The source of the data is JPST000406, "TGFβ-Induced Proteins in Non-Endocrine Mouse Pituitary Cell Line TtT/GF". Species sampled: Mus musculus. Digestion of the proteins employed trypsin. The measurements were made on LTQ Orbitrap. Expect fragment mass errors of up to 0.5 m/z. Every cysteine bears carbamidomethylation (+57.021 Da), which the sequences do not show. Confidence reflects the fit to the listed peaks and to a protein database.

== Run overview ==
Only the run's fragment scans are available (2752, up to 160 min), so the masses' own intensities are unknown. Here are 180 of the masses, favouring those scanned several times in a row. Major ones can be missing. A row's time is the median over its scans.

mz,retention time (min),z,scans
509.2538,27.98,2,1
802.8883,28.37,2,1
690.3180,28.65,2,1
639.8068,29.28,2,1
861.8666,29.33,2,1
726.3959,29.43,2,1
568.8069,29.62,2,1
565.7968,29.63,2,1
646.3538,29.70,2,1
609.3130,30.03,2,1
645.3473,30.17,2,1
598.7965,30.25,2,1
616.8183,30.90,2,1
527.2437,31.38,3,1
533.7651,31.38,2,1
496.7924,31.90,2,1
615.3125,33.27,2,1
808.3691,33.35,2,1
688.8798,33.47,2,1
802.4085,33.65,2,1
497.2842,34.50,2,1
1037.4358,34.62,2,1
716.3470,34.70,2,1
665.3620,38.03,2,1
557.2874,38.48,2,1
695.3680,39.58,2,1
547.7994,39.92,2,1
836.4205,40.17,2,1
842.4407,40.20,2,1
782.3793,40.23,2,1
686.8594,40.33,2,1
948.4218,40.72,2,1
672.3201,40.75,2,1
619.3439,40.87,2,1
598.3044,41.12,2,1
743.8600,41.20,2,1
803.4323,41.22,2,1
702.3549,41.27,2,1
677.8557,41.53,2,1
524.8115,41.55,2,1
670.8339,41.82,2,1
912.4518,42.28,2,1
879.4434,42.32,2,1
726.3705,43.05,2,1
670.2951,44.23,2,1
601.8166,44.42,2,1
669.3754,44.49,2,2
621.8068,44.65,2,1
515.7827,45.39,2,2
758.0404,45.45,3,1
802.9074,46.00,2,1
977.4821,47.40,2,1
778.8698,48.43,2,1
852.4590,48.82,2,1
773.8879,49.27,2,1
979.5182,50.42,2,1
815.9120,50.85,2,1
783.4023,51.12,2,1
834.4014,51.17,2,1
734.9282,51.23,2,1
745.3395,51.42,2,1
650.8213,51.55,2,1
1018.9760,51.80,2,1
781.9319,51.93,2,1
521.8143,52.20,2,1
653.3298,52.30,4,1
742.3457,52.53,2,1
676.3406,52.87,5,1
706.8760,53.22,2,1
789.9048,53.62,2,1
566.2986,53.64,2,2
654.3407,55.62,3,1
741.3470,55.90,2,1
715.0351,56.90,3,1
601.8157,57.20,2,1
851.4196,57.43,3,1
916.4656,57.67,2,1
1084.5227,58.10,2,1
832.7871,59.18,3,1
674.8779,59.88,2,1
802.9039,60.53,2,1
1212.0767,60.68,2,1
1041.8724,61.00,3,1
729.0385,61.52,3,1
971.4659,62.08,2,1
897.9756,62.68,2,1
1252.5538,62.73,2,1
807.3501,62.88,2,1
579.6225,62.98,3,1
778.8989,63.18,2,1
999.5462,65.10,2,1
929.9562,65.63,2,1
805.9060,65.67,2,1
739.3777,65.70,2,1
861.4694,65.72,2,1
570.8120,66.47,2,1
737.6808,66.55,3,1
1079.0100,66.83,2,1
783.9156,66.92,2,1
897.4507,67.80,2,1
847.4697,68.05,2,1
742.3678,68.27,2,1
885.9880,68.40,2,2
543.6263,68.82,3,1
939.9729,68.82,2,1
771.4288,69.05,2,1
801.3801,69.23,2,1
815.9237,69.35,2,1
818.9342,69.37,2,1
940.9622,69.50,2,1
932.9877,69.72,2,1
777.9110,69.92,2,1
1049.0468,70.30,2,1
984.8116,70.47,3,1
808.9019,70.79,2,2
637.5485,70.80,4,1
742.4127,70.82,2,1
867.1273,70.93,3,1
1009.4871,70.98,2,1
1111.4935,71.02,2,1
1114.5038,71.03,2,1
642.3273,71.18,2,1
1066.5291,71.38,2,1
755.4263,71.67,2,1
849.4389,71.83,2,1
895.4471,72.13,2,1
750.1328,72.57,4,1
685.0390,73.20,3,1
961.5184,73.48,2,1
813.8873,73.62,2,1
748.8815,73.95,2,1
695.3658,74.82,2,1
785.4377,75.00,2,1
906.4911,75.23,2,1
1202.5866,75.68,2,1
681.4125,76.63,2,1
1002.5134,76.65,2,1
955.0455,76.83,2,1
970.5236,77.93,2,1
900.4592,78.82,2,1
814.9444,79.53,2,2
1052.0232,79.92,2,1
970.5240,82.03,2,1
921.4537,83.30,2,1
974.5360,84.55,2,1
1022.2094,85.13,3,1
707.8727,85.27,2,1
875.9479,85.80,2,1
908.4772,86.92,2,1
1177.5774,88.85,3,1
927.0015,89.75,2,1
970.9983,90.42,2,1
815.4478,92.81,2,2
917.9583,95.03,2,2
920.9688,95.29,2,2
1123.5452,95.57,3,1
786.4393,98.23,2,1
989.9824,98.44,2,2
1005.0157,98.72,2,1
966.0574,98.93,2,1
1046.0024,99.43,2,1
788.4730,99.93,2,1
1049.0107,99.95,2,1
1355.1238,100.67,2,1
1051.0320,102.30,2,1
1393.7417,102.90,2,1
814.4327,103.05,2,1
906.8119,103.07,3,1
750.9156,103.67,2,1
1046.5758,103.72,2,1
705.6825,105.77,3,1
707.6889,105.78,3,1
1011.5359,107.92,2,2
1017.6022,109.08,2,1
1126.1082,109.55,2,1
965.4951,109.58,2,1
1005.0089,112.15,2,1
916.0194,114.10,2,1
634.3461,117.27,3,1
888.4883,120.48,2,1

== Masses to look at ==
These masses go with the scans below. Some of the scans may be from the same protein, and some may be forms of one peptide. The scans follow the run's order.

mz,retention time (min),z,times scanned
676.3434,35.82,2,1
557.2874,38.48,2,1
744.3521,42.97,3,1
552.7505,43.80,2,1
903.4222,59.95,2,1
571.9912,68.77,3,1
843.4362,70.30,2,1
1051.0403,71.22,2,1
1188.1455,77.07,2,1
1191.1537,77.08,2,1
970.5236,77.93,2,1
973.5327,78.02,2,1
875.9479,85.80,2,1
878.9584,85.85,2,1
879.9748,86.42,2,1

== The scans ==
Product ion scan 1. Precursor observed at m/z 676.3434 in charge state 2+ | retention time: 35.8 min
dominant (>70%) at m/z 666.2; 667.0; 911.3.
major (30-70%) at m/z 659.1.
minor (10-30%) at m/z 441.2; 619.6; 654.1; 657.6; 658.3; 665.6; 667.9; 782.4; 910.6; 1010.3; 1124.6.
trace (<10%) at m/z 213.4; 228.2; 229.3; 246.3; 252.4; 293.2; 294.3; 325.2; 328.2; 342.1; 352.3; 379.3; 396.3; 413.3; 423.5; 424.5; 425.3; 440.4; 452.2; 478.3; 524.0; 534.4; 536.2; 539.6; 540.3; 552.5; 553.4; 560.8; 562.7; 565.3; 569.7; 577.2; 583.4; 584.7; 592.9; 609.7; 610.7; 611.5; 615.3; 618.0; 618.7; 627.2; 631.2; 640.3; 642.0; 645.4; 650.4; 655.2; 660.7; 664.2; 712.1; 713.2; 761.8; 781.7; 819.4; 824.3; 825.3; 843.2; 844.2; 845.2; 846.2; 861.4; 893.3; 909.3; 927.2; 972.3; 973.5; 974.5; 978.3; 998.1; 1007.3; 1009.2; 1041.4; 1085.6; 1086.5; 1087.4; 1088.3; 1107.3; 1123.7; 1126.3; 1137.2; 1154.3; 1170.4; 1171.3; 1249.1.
Leading candidate: INNVEQNDMLR(+6)
How sure: very high
Protein: Sodium/hydrogen exchanger 7 (Slc9a7, Q8BLV3)
Fragment annotation: 228.2 (b_2); 294.3 (y_2); 325.2 (b_3-NH3); 342.1 (b_3); 425.3 (y_3); 441.2 (b_4); 540.3 (y_4); 654.1 (y_5); 655.2 (y_5 13C); 782.4 (y_6); 911.3 (y_7); 927.2 (b_8); 1010.3 (y_8); 1041.4 (b_9-NH3); 1124.6 (y_9)

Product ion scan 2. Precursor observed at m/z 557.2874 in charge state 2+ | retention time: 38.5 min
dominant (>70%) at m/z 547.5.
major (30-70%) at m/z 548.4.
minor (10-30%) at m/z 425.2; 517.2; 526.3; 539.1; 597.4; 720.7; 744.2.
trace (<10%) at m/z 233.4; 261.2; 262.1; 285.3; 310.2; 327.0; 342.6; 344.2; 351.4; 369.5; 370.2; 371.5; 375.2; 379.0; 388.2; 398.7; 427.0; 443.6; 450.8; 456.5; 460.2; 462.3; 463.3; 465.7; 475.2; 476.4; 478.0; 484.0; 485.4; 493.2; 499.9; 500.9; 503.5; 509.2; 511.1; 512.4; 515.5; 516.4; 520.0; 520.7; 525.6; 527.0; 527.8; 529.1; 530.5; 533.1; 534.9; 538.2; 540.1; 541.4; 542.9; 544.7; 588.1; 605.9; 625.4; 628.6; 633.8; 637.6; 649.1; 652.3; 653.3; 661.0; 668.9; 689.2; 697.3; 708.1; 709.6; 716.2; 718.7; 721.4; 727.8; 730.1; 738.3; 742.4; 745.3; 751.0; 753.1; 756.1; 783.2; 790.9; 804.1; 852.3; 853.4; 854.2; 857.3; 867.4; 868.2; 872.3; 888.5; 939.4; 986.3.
Leading candidate: GAQLFATDER(+6)
How sure: very high
Protein: tRNA N6-adenosine threonylcarbamoyltransferase (Osgep, Q8BWU5)
Fragment annotation: 310.2 (y_2); 370.2 (b_4); 425.2 (y_3); 509.2 (y_4-NH3); 517.2 (b_5); 526.3 (y_4); 588.1 (b_6); 597.4 (y_5); 689.2 (b_7); 744.2 (y_6); 745.3 (y_6 13C); 857.3 (y_7)

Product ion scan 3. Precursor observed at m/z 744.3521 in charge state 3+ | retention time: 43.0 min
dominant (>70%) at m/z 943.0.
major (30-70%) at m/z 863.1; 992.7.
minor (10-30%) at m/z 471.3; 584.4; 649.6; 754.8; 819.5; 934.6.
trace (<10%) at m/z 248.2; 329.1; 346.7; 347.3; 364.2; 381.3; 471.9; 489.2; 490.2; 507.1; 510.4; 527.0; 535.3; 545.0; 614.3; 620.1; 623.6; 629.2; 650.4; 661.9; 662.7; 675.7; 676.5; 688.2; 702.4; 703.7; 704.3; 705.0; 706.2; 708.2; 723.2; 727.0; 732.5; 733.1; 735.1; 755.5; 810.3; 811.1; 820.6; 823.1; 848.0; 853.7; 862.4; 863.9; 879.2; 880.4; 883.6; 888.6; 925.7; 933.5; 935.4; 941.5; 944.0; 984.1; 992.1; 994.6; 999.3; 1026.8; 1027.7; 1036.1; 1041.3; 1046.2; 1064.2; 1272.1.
Leading candidate: CSVCSEPIMPEPGR(+6)DETVR(+6)
How sure: very high
Protein: Zyxin (Zyx, Q62523)
Fragment annotation: 347.3 (b_3); 471.3 (y_8++ or y_12+++); 510.4 (y_4); 584.4 (y_10++); 649.6 (y_11++); 754.8 (y_13++); 819.5 (y_14++); 863.1 (y_15++); 933.5 (b_8); 941.5 (y_8); 943.0 (y_16++); 992.7 (y_17++); 1036.1 (y_18++)

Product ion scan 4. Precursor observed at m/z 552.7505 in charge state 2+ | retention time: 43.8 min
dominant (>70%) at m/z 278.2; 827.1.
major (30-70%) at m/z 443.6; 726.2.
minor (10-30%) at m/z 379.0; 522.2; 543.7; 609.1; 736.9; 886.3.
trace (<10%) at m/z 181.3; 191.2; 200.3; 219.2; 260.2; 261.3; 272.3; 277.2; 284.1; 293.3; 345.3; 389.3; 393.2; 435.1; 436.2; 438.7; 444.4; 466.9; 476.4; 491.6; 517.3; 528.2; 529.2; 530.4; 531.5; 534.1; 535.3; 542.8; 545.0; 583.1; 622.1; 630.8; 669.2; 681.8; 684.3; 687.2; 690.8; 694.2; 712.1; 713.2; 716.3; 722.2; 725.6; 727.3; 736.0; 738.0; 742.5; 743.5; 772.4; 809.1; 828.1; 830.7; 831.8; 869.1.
Leading candidate: AFCGFEDPR(+6)
How sure: very high
Protein: Plectin (Plec, Q9QXS1)
Fragment annotation: 260.2 (y_2-H2O); 278.2 (y_2); 379.0 (b_3); 393.2 (y_3); 436.2 (b_4); 443.6 (y_7++); 517.3 (y_8++); 522.2 (y_4); 543.7 (parent-H2O++); 583.1 (b_5); 669.2 (y_5); 694.2 (b_6-H2O); 712.1 (b_6); 713.2 (b_6 13C); 726.2 (y_6); 727.3 (y_6 13C); 827.1 (b_7); 828.1 (b_7 13C); 886.3 (y_7)

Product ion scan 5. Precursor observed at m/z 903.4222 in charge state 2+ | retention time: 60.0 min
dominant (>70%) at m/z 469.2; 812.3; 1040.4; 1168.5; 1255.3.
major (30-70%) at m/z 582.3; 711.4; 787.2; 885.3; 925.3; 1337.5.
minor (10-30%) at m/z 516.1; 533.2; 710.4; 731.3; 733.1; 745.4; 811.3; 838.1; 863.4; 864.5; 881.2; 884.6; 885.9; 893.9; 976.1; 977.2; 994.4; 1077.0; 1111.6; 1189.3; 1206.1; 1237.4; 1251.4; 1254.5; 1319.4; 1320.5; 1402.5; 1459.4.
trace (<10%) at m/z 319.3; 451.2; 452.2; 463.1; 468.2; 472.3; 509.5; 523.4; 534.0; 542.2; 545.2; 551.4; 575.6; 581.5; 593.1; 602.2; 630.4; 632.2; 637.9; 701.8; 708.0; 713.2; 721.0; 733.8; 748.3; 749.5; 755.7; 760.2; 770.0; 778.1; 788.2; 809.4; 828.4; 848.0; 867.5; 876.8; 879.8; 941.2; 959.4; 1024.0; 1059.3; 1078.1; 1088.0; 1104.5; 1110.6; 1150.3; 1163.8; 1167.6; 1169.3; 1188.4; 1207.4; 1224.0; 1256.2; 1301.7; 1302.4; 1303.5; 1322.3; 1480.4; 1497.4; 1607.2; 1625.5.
Leading candidate: MTNGFSGADLTEICQR(+6)
How sure: very high
Protein: Transitional endoplasmic reticulum ATPase (Vcp, Q01853)
Fragment annotation: 451.2 (y_3-H2O); 452.2 (y_3-NH3); 469.2 (y_3); 533.2 (b_5-H2O); 582.3 (y_4); 701.8 (y_12++); 711.4 (y_5); 748.3 (b_8-H2O); 787.2 (y_14++); 812.3 (y_6); 838.1 (y_15++); 881.2 (b_9); 925.3 (y_7); 994.4 (b_10); 1040.4 (y_8); 1111.6 (y_9); 1150.3 (y_10-H2O); 1168.5 (y_10); 1207.4 (b_12-NH3); 1237.4 (y_11-H2O); 1255.3 (y_11); 1256.2 (y_11 13C); 1319.4 (b_13-H2O); 1337.5 (b_13); 1402.5 (y_12); 1459.4 (y_13); 1480.4 (b_14-NH3); 1497.4 (b_14); 1625.5 (b_15)

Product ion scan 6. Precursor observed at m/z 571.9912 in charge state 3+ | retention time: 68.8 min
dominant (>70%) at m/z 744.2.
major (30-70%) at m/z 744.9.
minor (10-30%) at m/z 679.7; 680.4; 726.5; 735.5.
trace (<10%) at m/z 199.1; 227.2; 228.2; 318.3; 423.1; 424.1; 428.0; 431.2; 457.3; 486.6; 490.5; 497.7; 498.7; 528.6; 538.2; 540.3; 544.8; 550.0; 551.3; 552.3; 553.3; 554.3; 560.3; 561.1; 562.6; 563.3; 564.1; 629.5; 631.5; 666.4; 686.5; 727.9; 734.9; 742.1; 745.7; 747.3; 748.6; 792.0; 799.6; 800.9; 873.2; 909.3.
Leading candidate: LLETLGDVEIAELHR(+6)
How sure: very high
Protein: Platelet-derived growth factor receptor beta (Pdgfrb, P05622)
Fragment annotation: 199.1 (a_2); 227.2 (b_2); 457.3 (b_4); 552.3 (b_5-H2O); 560.3 (y_4); 629.5 (y_11++); 631.5 (y_5); 679.7 (y_12++); 726.5 (y_6-H2O); 735.5 (y_13-H2O++); 744.9 (y_13++); 792.0 (y_14-H2O++); 800.9 (y_14++)

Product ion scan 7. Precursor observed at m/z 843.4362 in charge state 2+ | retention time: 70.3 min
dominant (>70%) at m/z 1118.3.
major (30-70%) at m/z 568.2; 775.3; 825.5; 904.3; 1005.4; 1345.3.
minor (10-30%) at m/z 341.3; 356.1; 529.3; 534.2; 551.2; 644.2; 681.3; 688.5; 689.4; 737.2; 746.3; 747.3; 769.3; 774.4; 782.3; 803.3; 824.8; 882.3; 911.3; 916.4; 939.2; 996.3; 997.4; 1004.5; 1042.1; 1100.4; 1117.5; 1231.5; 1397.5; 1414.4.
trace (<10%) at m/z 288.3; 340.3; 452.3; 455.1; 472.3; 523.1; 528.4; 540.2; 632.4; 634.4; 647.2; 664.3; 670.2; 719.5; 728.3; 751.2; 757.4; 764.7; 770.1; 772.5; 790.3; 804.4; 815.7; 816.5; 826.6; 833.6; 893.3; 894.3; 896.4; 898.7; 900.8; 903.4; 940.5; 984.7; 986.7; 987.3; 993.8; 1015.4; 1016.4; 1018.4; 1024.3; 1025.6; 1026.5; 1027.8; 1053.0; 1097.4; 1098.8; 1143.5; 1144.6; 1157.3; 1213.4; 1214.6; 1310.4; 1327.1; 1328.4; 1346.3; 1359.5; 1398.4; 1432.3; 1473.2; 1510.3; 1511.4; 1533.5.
Leading candidate: VINQILTEMDGMSTK(+6)
How sure: very high
Protein: Transitional endoplasmic reticulum ATPase (Vcp, Q01853)
Fragment annotation: 341.3 (y_3); 455.1 (b_4); 472.3 (y_4); 529.3 (y_5); 540.2 (a_5); 551.2 (b_5-NH3); 568.2 (b_5); 644.2 (y_6); 664.3 (b_6-NH3); 681.3 (b_6); 737.2 (y_13++); 775.3 (y_7); 782.3 (b_7); 893.3 (b_8-H2O); 904.3 (y_8); 911.3 (b_8); 987.3 (y_9-H2O); 1005.4 (y_9); 1024.3 (b_9-H2O); 1025.6 (b_9-NH3); 1026.5 (b_9-NH3 13C); 1100.4 (y_10-H2O); 1118.3 (y_10); 1213.4 (y_11-H2O); 1214.6 (b_11); 1231.5 (y_11); 1345.3 (b_12); 1346.3 (b_12 13C); 1359.5 (y_12); 1414.4 (b_13-H2O); 1533.5 (b_14)

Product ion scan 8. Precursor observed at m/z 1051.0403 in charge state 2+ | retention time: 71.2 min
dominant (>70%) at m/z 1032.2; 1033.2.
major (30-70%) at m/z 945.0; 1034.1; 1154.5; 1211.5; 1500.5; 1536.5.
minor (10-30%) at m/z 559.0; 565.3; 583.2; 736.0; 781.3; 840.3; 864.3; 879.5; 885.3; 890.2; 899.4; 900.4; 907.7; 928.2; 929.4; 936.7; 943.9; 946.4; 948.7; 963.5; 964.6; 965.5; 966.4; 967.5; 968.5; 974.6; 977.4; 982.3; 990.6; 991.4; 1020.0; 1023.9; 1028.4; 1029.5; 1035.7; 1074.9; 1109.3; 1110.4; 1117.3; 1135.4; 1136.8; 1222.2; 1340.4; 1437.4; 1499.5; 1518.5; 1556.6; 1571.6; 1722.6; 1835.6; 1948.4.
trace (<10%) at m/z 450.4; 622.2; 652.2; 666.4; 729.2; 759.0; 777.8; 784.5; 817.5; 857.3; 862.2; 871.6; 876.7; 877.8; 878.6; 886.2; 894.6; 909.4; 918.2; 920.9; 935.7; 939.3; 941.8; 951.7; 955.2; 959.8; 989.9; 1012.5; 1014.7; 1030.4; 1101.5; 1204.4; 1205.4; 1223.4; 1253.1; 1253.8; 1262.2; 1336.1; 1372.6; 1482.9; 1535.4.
Leading candidate: TALMLACETGSSNTVDALIK(+6)
How sure: very high
Protein: Ankycorbin (Rai14, Q9EP71)
Fragment annotation: 450.4 (y_4); 565.3 (y_5); 583.2 (b_6-H2O); 862.2 (a_8); 890.2 (b_8); 966.4 (y_9); 967.5 (y_9 13C); 991.4 (b_9); 1110.4 (y_11); 1117.3 (b_11-H2O); 1135.4 (b_11); 1204.4 (b_12-H2O); 1211.5 (y_12); 1222.2 (b_12); 1223.4 (b_12 13C); 1437.4 (b_14); 1500.5 (y_14); 1518.5 (b_15-H2O); 1536.5 (b_15); 1571.6 (y_15); 1722.6 (b_17); 1835.6 (b_18)

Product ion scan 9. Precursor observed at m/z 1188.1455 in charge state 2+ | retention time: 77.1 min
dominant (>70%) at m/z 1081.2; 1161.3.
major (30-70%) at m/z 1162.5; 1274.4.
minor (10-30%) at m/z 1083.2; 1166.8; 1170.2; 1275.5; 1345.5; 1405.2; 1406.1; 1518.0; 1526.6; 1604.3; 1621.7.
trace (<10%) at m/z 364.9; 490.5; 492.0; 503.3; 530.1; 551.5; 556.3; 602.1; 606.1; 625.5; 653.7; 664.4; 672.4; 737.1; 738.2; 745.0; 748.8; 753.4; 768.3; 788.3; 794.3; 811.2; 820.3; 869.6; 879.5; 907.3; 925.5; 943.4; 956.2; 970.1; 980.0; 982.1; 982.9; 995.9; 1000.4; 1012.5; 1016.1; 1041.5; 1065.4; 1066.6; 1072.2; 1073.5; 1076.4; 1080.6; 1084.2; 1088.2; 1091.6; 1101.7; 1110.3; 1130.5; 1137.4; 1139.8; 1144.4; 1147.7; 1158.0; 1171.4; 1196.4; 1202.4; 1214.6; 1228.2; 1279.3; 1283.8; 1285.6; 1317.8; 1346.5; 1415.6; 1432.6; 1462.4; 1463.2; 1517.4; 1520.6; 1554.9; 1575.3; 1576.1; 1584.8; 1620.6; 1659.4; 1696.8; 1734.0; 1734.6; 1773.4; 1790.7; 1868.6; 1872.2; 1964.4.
Leading candidate: TIPVSSGITSSALPADYLVEINK
How sure: very high
Protein: Utrophin (Utrn, E9Q6R7)
Fragment annotation: 602.1 (y_5); 737.1 (b_8-H2O); 943.4 (b_10); 1081.2 (y_21++); 1083.2 (b_12-H2O); 1137.4 (y_22++); 1144.4 (y_10-NH3); 1161.3 (y_10); 1162.5 (y_10 13C); 1196.4 (b_13-H2O); 1214.6 (b_13); 1274.4 (y_11); 1275.5 (y_11 13C); 1345.5 (y_12); 1346.5 (y_12 13C); 1415.6 (y_13-NH3); 1432.6 (y_13); 1620.6 (y_15); 1790.7 (y_17)

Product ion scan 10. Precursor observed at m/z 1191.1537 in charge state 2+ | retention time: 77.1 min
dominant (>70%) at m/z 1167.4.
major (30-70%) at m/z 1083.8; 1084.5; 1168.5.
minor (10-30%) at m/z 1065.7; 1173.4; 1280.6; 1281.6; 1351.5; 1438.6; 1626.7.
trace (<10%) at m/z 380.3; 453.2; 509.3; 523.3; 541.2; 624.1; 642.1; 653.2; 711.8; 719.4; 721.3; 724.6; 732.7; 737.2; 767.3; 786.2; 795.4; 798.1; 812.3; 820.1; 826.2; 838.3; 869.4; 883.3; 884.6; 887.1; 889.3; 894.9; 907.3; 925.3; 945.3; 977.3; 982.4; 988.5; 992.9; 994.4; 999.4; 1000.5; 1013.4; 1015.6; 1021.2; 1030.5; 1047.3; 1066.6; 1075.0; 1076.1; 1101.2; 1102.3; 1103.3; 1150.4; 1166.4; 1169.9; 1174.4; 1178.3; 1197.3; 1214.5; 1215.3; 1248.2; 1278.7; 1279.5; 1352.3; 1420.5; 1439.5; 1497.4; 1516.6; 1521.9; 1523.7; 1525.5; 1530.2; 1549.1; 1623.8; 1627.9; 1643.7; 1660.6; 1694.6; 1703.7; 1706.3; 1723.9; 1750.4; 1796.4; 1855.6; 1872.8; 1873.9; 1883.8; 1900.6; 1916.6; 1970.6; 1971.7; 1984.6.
Compared with scan 9, this peptide measures about 6.02 Da heavier. The peaks in common include that scan's b_13. Moved by the same mass: scan 9's y_10 to 1167.4, y_11 to 1280.6, y_12 to 1351.5, y_13 to 1438.6, y_15 to 1626.7.
Leading candidate: TIPVSSGITSSALPADYLVEINK(+6)
How sure: very high
Protein: Utrophin (Utrn, E9Q6R7)
Fragment annotation: 380.3 (y_3); 509.3 (y_4); 624.1 (b_7-H2O); 642.1 (b_7); 721.3 (y_6); 737.2 (b_8-H2O); 838.3 (b_9-H2O); 925.3 (b_10-H2O); 982.4 (y_8-NH3); 999.4 (y_8); 1083.8 (y_21++); 1150.4 (y_10-NH3); 1167.4 (y_10); 1168.5 (y_10 13C); 1214.5 (b_13); 1280.6 (y_11); 1281.6 (y_11 13C); 1351.5 (y_12); 1352.3 (y_12 13C); 1420.5 (y_13-H2O); 1438.6 (y_13); 1439.5 (y_13 13C); 1525.5 (y_14); 1626.7 (y_15); 1660.6 (b_17); 1872.8 (b_19); 1873.9 (b_19 13C)

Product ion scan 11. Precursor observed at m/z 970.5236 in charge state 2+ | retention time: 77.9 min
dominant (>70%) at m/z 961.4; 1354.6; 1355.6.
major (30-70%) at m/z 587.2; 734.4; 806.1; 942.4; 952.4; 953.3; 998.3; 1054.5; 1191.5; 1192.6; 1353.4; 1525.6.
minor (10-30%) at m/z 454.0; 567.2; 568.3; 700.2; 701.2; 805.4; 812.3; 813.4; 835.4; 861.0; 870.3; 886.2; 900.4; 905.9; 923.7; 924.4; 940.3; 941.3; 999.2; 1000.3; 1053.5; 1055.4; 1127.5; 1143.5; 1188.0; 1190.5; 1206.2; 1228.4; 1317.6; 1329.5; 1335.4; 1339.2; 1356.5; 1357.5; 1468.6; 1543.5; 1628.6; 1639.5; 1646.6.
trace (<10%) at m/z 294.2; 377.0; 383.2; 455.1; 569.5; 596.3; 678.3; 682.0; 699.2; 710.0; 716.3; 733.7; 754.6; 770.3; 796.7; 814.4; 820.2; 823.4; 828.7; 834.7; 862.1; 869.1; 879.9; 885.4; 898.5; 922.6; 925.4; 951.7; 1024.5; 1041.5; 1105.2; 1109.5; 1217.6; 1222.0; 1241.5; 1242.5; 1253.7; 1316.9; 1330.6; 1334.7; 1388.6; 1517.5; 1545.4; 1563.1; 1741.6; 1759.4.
Leading candidate: VLALSVETEYTFPLTEK
How sure: very high
Protein: Large ribosomal subunit protein uL10 (Rplp0, P14869)
Fragment annotation: 377.0 (y_3); 587.2 (y_5); 716.3 (y_6-H2O); 734.4 (y_6); 813.4 (b_8); 814.4 (b_8 13C); 828.7 (y_14++); 835.4 (y_7); 924.4 (b_9-H2O); 925.4 (b_9-H2O 13C); 942.4 (b_9); 961.4 (parent-H2O++); 998.3 (y_8); 999.2 (y_8 13C); 1109.5 (y_9-H2O); 1127.5 (y_9); 1228.4 (y_10); 1353.4 (b_12); 1357.5 (y_11); 1543.5 (y_13); 1646.6 (b_15-H2O)

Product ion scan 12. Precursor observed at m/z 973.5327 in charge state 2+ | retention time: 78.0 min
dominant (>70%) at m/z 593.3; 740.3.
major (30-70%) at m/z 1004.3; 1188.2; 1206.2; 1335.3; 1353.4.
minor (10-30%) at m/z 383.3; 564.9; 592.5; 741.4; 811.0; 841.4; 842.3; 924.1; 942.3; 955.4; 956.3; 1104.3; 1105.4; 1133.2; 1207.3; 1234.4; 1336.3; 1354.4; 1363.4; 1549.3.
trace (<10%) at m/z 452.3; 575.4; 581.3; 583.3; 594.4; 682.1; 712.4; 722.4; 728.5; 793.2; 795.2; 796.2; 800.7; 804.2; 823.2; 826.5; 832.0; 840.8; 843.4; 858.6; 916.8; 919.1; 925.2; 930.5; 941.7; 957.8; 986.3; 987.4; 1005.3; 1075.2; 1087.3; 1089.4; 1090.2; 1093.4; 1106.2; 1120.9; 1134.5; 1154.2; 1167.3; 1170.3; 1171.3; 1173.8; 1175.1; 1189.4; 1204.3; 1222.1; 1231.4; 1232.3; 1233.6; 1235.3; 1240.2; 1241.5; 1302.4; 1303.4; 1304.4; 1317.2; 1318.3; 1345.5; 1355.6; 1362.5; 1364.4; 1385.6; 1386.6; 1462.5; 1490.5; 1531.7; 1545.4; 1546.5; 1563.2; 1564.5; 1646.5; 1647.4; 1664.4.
Relative to scan 11, the neutral mass is about 6.02 Da heavier. Shared peaks include that scan's b_9 and b_12. Shifted by that mass: scan 11's y_3 to 383.3, y_5 to 593.3, y_6 to 740.3, y_7 to 841.4, y_8 to 1004.3.
Leading candidate: VLALSVETEYTFPLTEK(+6)
How sure: very high
Protein: Large ribosomal subunit protein uL10 (Rplp0, P14869)
Fragment annotation: 383.3 (y_3); 583.3 (b_6); 593.3 (y_5); 594.4 (y_5 13C); 712.4 (b_7); 740.3 (y_6); 741.4 (y_6 13C); 795.2 (b_8-H2O); 841.4 (y_7); 842.3 (y_7 13C); 924.1 (y_16++ or b_9-H2O); 942.3 (b_9); 986.3 (y_8-H2O); 1004.3 (y_8); 1005.3 (y_8 13C); 1087.3 (b_10-H2O); 1105.4 (b_10); 1106.2 (b_10 13C); 1133.2 (y_9); 1206.2 (b_11); 1207.3 (b_11 13C); 1234.4 (y_10); 1235.3 (y_10 13C); 1345.5 (y_11-H2O); 1353.4 (b_12); 1354.4 (b_12 13C); 1363.4 (y_11); 1364.4 (y_11 13C); 1462.5 (y_12); 1531.7 (y_13-H2O); 1549.3 (y_13); 1646.5 (b_15-H2O); 1647.4 (b_15-H2O 13C)

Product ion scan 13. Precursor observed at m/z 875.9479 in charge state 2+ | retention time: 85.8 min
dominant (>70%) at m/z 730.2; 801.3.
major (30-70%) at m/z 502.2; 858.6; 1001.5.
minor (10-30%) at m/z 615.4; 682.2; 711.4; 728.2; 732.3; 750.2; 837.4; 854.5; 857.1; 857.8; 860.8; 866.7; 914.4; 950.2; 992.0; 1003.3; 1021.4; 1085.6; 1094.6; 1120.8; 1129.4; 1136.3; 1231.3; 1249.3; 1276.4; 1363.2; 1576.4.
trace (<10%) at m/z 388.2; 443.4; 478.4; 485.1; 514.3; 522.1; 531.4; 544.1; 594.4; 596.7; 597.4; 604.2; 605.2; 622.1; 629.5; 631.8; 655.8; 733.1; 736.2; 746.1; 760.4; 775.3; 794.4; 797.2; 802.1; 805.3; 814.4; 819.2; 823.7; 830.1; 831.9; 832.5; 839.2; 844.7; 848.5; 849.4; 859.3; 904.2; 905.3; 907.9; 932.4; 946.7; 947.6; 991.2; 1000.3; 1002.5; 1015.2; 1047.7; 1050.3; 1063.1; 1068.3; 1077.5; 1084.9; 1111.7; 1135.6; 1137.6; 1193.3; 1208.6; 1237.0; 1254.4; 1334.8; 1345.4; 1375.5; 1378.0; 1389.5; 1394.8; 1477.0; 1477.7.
Leading candidate: MTELFQSLADLNNVR
How sure: very high
Protein: Utrophin (Utrn, E9Q6R7)
Fragment annotation: 388.2 (y_3); 485.1 (y_4-NH3); 502.2 (y_4); 604.2 (b_5-H2O); 615.4 (y_5); 622.1 (b_5); 730.2 (y_6); 732.3 (b_6-H2O); 750.2 (b_6); 801.3 (y_7); 802.1 (y_7 13C); 819.2 (b_7-H2O); 837.4 (b_7); 866.7 (parent-H2O++); 914.4 (y_8); 932.4 (b_8-H2O); 950.2 (b_8); 1001.5 (y_9); 1002.5 (y_9 13C); 1003.3 (b_9-H2O); 1021.4 (b_9); 1129.4 (y_10); 1136.3 (b_10); 1231.3 (b_11-H2O); 1249.3 (b_11); 1276.4 (y_11); 1345.4 (b_12-H2O); 1389.5 (y_12); 1576.4 (b_14)

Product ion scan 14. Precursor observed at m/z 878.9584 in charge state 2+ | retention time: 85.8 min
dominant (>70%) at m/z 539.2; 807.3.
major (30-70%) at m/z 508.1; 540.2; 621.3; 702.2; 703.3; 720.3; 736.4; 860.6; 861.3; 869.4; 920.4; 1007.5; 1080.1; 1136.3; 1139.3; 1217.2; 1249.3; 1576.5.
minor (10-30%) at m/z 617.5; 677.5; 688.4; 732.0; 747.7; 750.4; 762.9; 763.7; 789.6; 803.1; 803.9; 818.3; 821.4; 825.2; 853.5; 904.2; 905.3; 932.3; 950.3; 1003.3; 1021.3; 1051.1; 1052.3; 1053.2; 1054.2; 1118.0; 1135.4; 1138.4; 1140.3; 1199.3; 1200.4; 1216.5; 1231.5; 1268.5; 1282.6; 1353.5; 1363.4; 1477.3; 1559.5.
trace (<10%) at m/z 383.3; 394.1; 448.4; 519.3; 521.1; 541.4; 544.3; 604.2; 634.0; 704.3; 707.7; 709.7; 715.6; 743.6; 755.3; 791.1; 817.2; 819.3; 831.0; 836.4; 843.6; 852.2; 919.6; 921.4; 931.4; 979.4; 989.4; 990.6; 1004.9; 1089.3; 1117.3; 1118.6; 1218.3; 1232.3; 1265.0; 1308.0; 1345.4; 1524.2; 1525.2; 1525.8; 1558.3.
Compared with scan 13, this peptide measures about 6.02 Da heavier. The peaks in common include that scan's b_6, b_8, b_9, b_10, b_11 and b_14. Moved by the same mass: scan 13's y_3 to 394.1, y_4 to 508.1, y_5 to 621.3, y_6 to 736.4, y_7 to 807.3.
Leading candidate: MTELFQSLADLNNVR(+6)
How sure: very high
Protein: Utrophin (Utrn, E9Q6R7)
Fragment annotation: 394.1 (y_3); 508.1 (y_4); 621.3 (y_5); 736.4 (y_6); 750.4 (b_6); 762.9 (y_13++); 807.3 (y_7); 920.4 (y_8); 921.4 (y_8 13C); 932.3 (b_8-H2O); 950.3 (b_8); 989.4 (y_9-H2O); 1003.3 (b_9-H2O); 1007.5 (y_9); 1021.3 (b_9); 1117.3 (y_10-H2O); 1135.4 (y_10); 1136.3 (b_10); 1231.5 (b_11-H2O); 1249.3 (b_11); 1282.6 (y_11); 1345.4 (b_12-H2O); 1363.4 (b_12); 1477.3 (b_13); 1576.5 (b_14)

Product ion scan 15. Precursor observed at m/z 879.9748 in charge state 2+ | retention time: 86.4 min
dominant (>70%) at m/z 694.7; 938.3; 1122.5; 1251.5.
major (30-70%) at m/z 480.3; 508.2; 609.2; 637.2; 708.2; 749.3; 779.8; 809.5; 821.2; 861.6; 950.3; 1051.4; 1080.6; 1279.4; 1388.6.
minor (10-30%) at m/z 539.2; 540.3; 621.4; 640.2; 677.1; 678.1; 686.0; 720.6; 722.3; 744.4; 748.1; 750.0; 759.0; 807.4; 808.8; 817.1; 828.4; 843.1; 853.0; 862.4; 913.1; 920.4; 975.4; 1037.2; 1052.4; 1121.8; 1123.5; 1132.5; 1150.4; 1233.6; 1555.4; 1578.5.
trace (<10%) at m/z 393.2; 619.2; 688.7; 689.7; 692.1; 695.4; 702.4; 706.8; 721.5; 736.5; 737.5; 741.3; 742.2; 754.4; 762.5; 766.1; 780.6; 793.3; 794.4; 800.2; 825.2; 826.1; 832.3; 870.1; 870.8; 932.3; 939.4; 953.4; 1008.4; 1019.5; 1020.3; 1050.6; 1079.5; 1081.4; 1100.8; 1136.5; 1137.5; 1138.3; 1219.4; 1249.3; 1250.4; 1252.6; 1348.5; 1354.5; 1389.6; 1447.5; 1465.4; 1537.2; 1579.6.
Leading candidate: AEAVHEALESLESVLR(+6)
How sure: very high
Protein: Utrophin (Utrn, E9Q6R7)
Fragment annotation: 393.2 (y_3); 480.3 (y_4); 508.2 (b_5); 609.2 (y_5); 637.2 (b_6); 640.2 (b_12++); 694.7 (y_12++); 708.2 (b_7); 722.3 (y_6); 744.4 (y_13++); 779.8 (y_14++); 793.3 (a_8); 809.5 (y_7); 821.2 (b_8); 870.8 (parent-H2O++); 920.4 (y_8-H2O); 932.3 (b_9-H2O); 938.3 (y_8); 939.4 (y_8 13C); 950.3 (b_9); 1019.5 (b_10-H2O); 1037.2 (b_10); 1051.4 (y_9); 1052.4 (y_9 13C); 1122.5 (y_10); 1123.5 (y_10 13C); 1132.5 (b_11-H2O); 1150.4 (b_11); 1251.5 (y_11); 1252.6 (y_11 13C); 1279.4 (b_12); 1348.5 (b_13-H2O); 1388.6 (y_12); 1389.6 (y_12 13C); 1447.5 (b_14-H2O); 1578.5 (b_15); 1579.6 (b_15 13C)

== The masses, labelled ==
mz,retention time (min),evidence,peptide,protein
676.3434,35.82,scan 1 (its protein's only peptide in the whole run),INNVEQNDMLR(+6),Slc9a7 (rests on one peptide)
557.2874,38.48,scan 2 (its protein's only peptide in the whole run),GAQLFATDER(+6),Osgep (rests on one peptide)
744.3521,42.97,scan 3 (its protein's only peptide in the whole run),CSVCSEPIMPEPGR(+6)DETVR(+6),Zyx (rests on one peptide)
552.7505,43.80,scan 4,AFCGFEDPR(+6),Plec
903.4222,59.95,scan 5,MTNGFSGADLTEICQR(+6),Vcp
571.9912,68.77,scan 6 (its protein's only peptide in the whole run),LLETLGDVEIAELHR(+6),Pdgfrb (rests on one peptide)
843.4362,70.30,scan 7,VINQILTEMDGMSTK(+6),Vcp
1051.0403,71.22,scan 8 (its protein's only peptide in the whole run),TALMLACETGSSNTVDALIK(+6),Rai14 (rests on one peptide)
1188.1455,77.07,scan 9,TIPVSSGITSSALPADYLVEINK,Utrn
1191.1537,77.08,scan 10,TIPVSSGITSSALPADYLVEINK(+6),Utrn
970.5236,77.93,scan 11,VLALSVETEYTFPLTEK,Rplp0
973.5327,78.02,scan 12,VLALSVETEYTFPLTEK(+6),Rplp0
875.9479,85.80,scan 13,MTELFQSLADLNNVR,Utrn
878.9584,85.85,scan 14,MTELFQSLADLNNVR(+6),Utrn
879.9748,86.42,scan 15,AEAVHEALESLESVLR(+6),Utrn

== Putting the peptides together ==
- Scans 5 and 7: 2 peptides of Transitional endoplasmic reticulum ATPase (Vcp, Q01853). These scans cover residues 600-614 and 678-693 of its 806 residues.
- Scans 9, 10, 13, 14 and 15: 3 peptides of Utrophin (Utrn, E9Q6R7). These scans cover residues 1266-1281, 1856-1878 and 2843-2857 of its 3430 residues.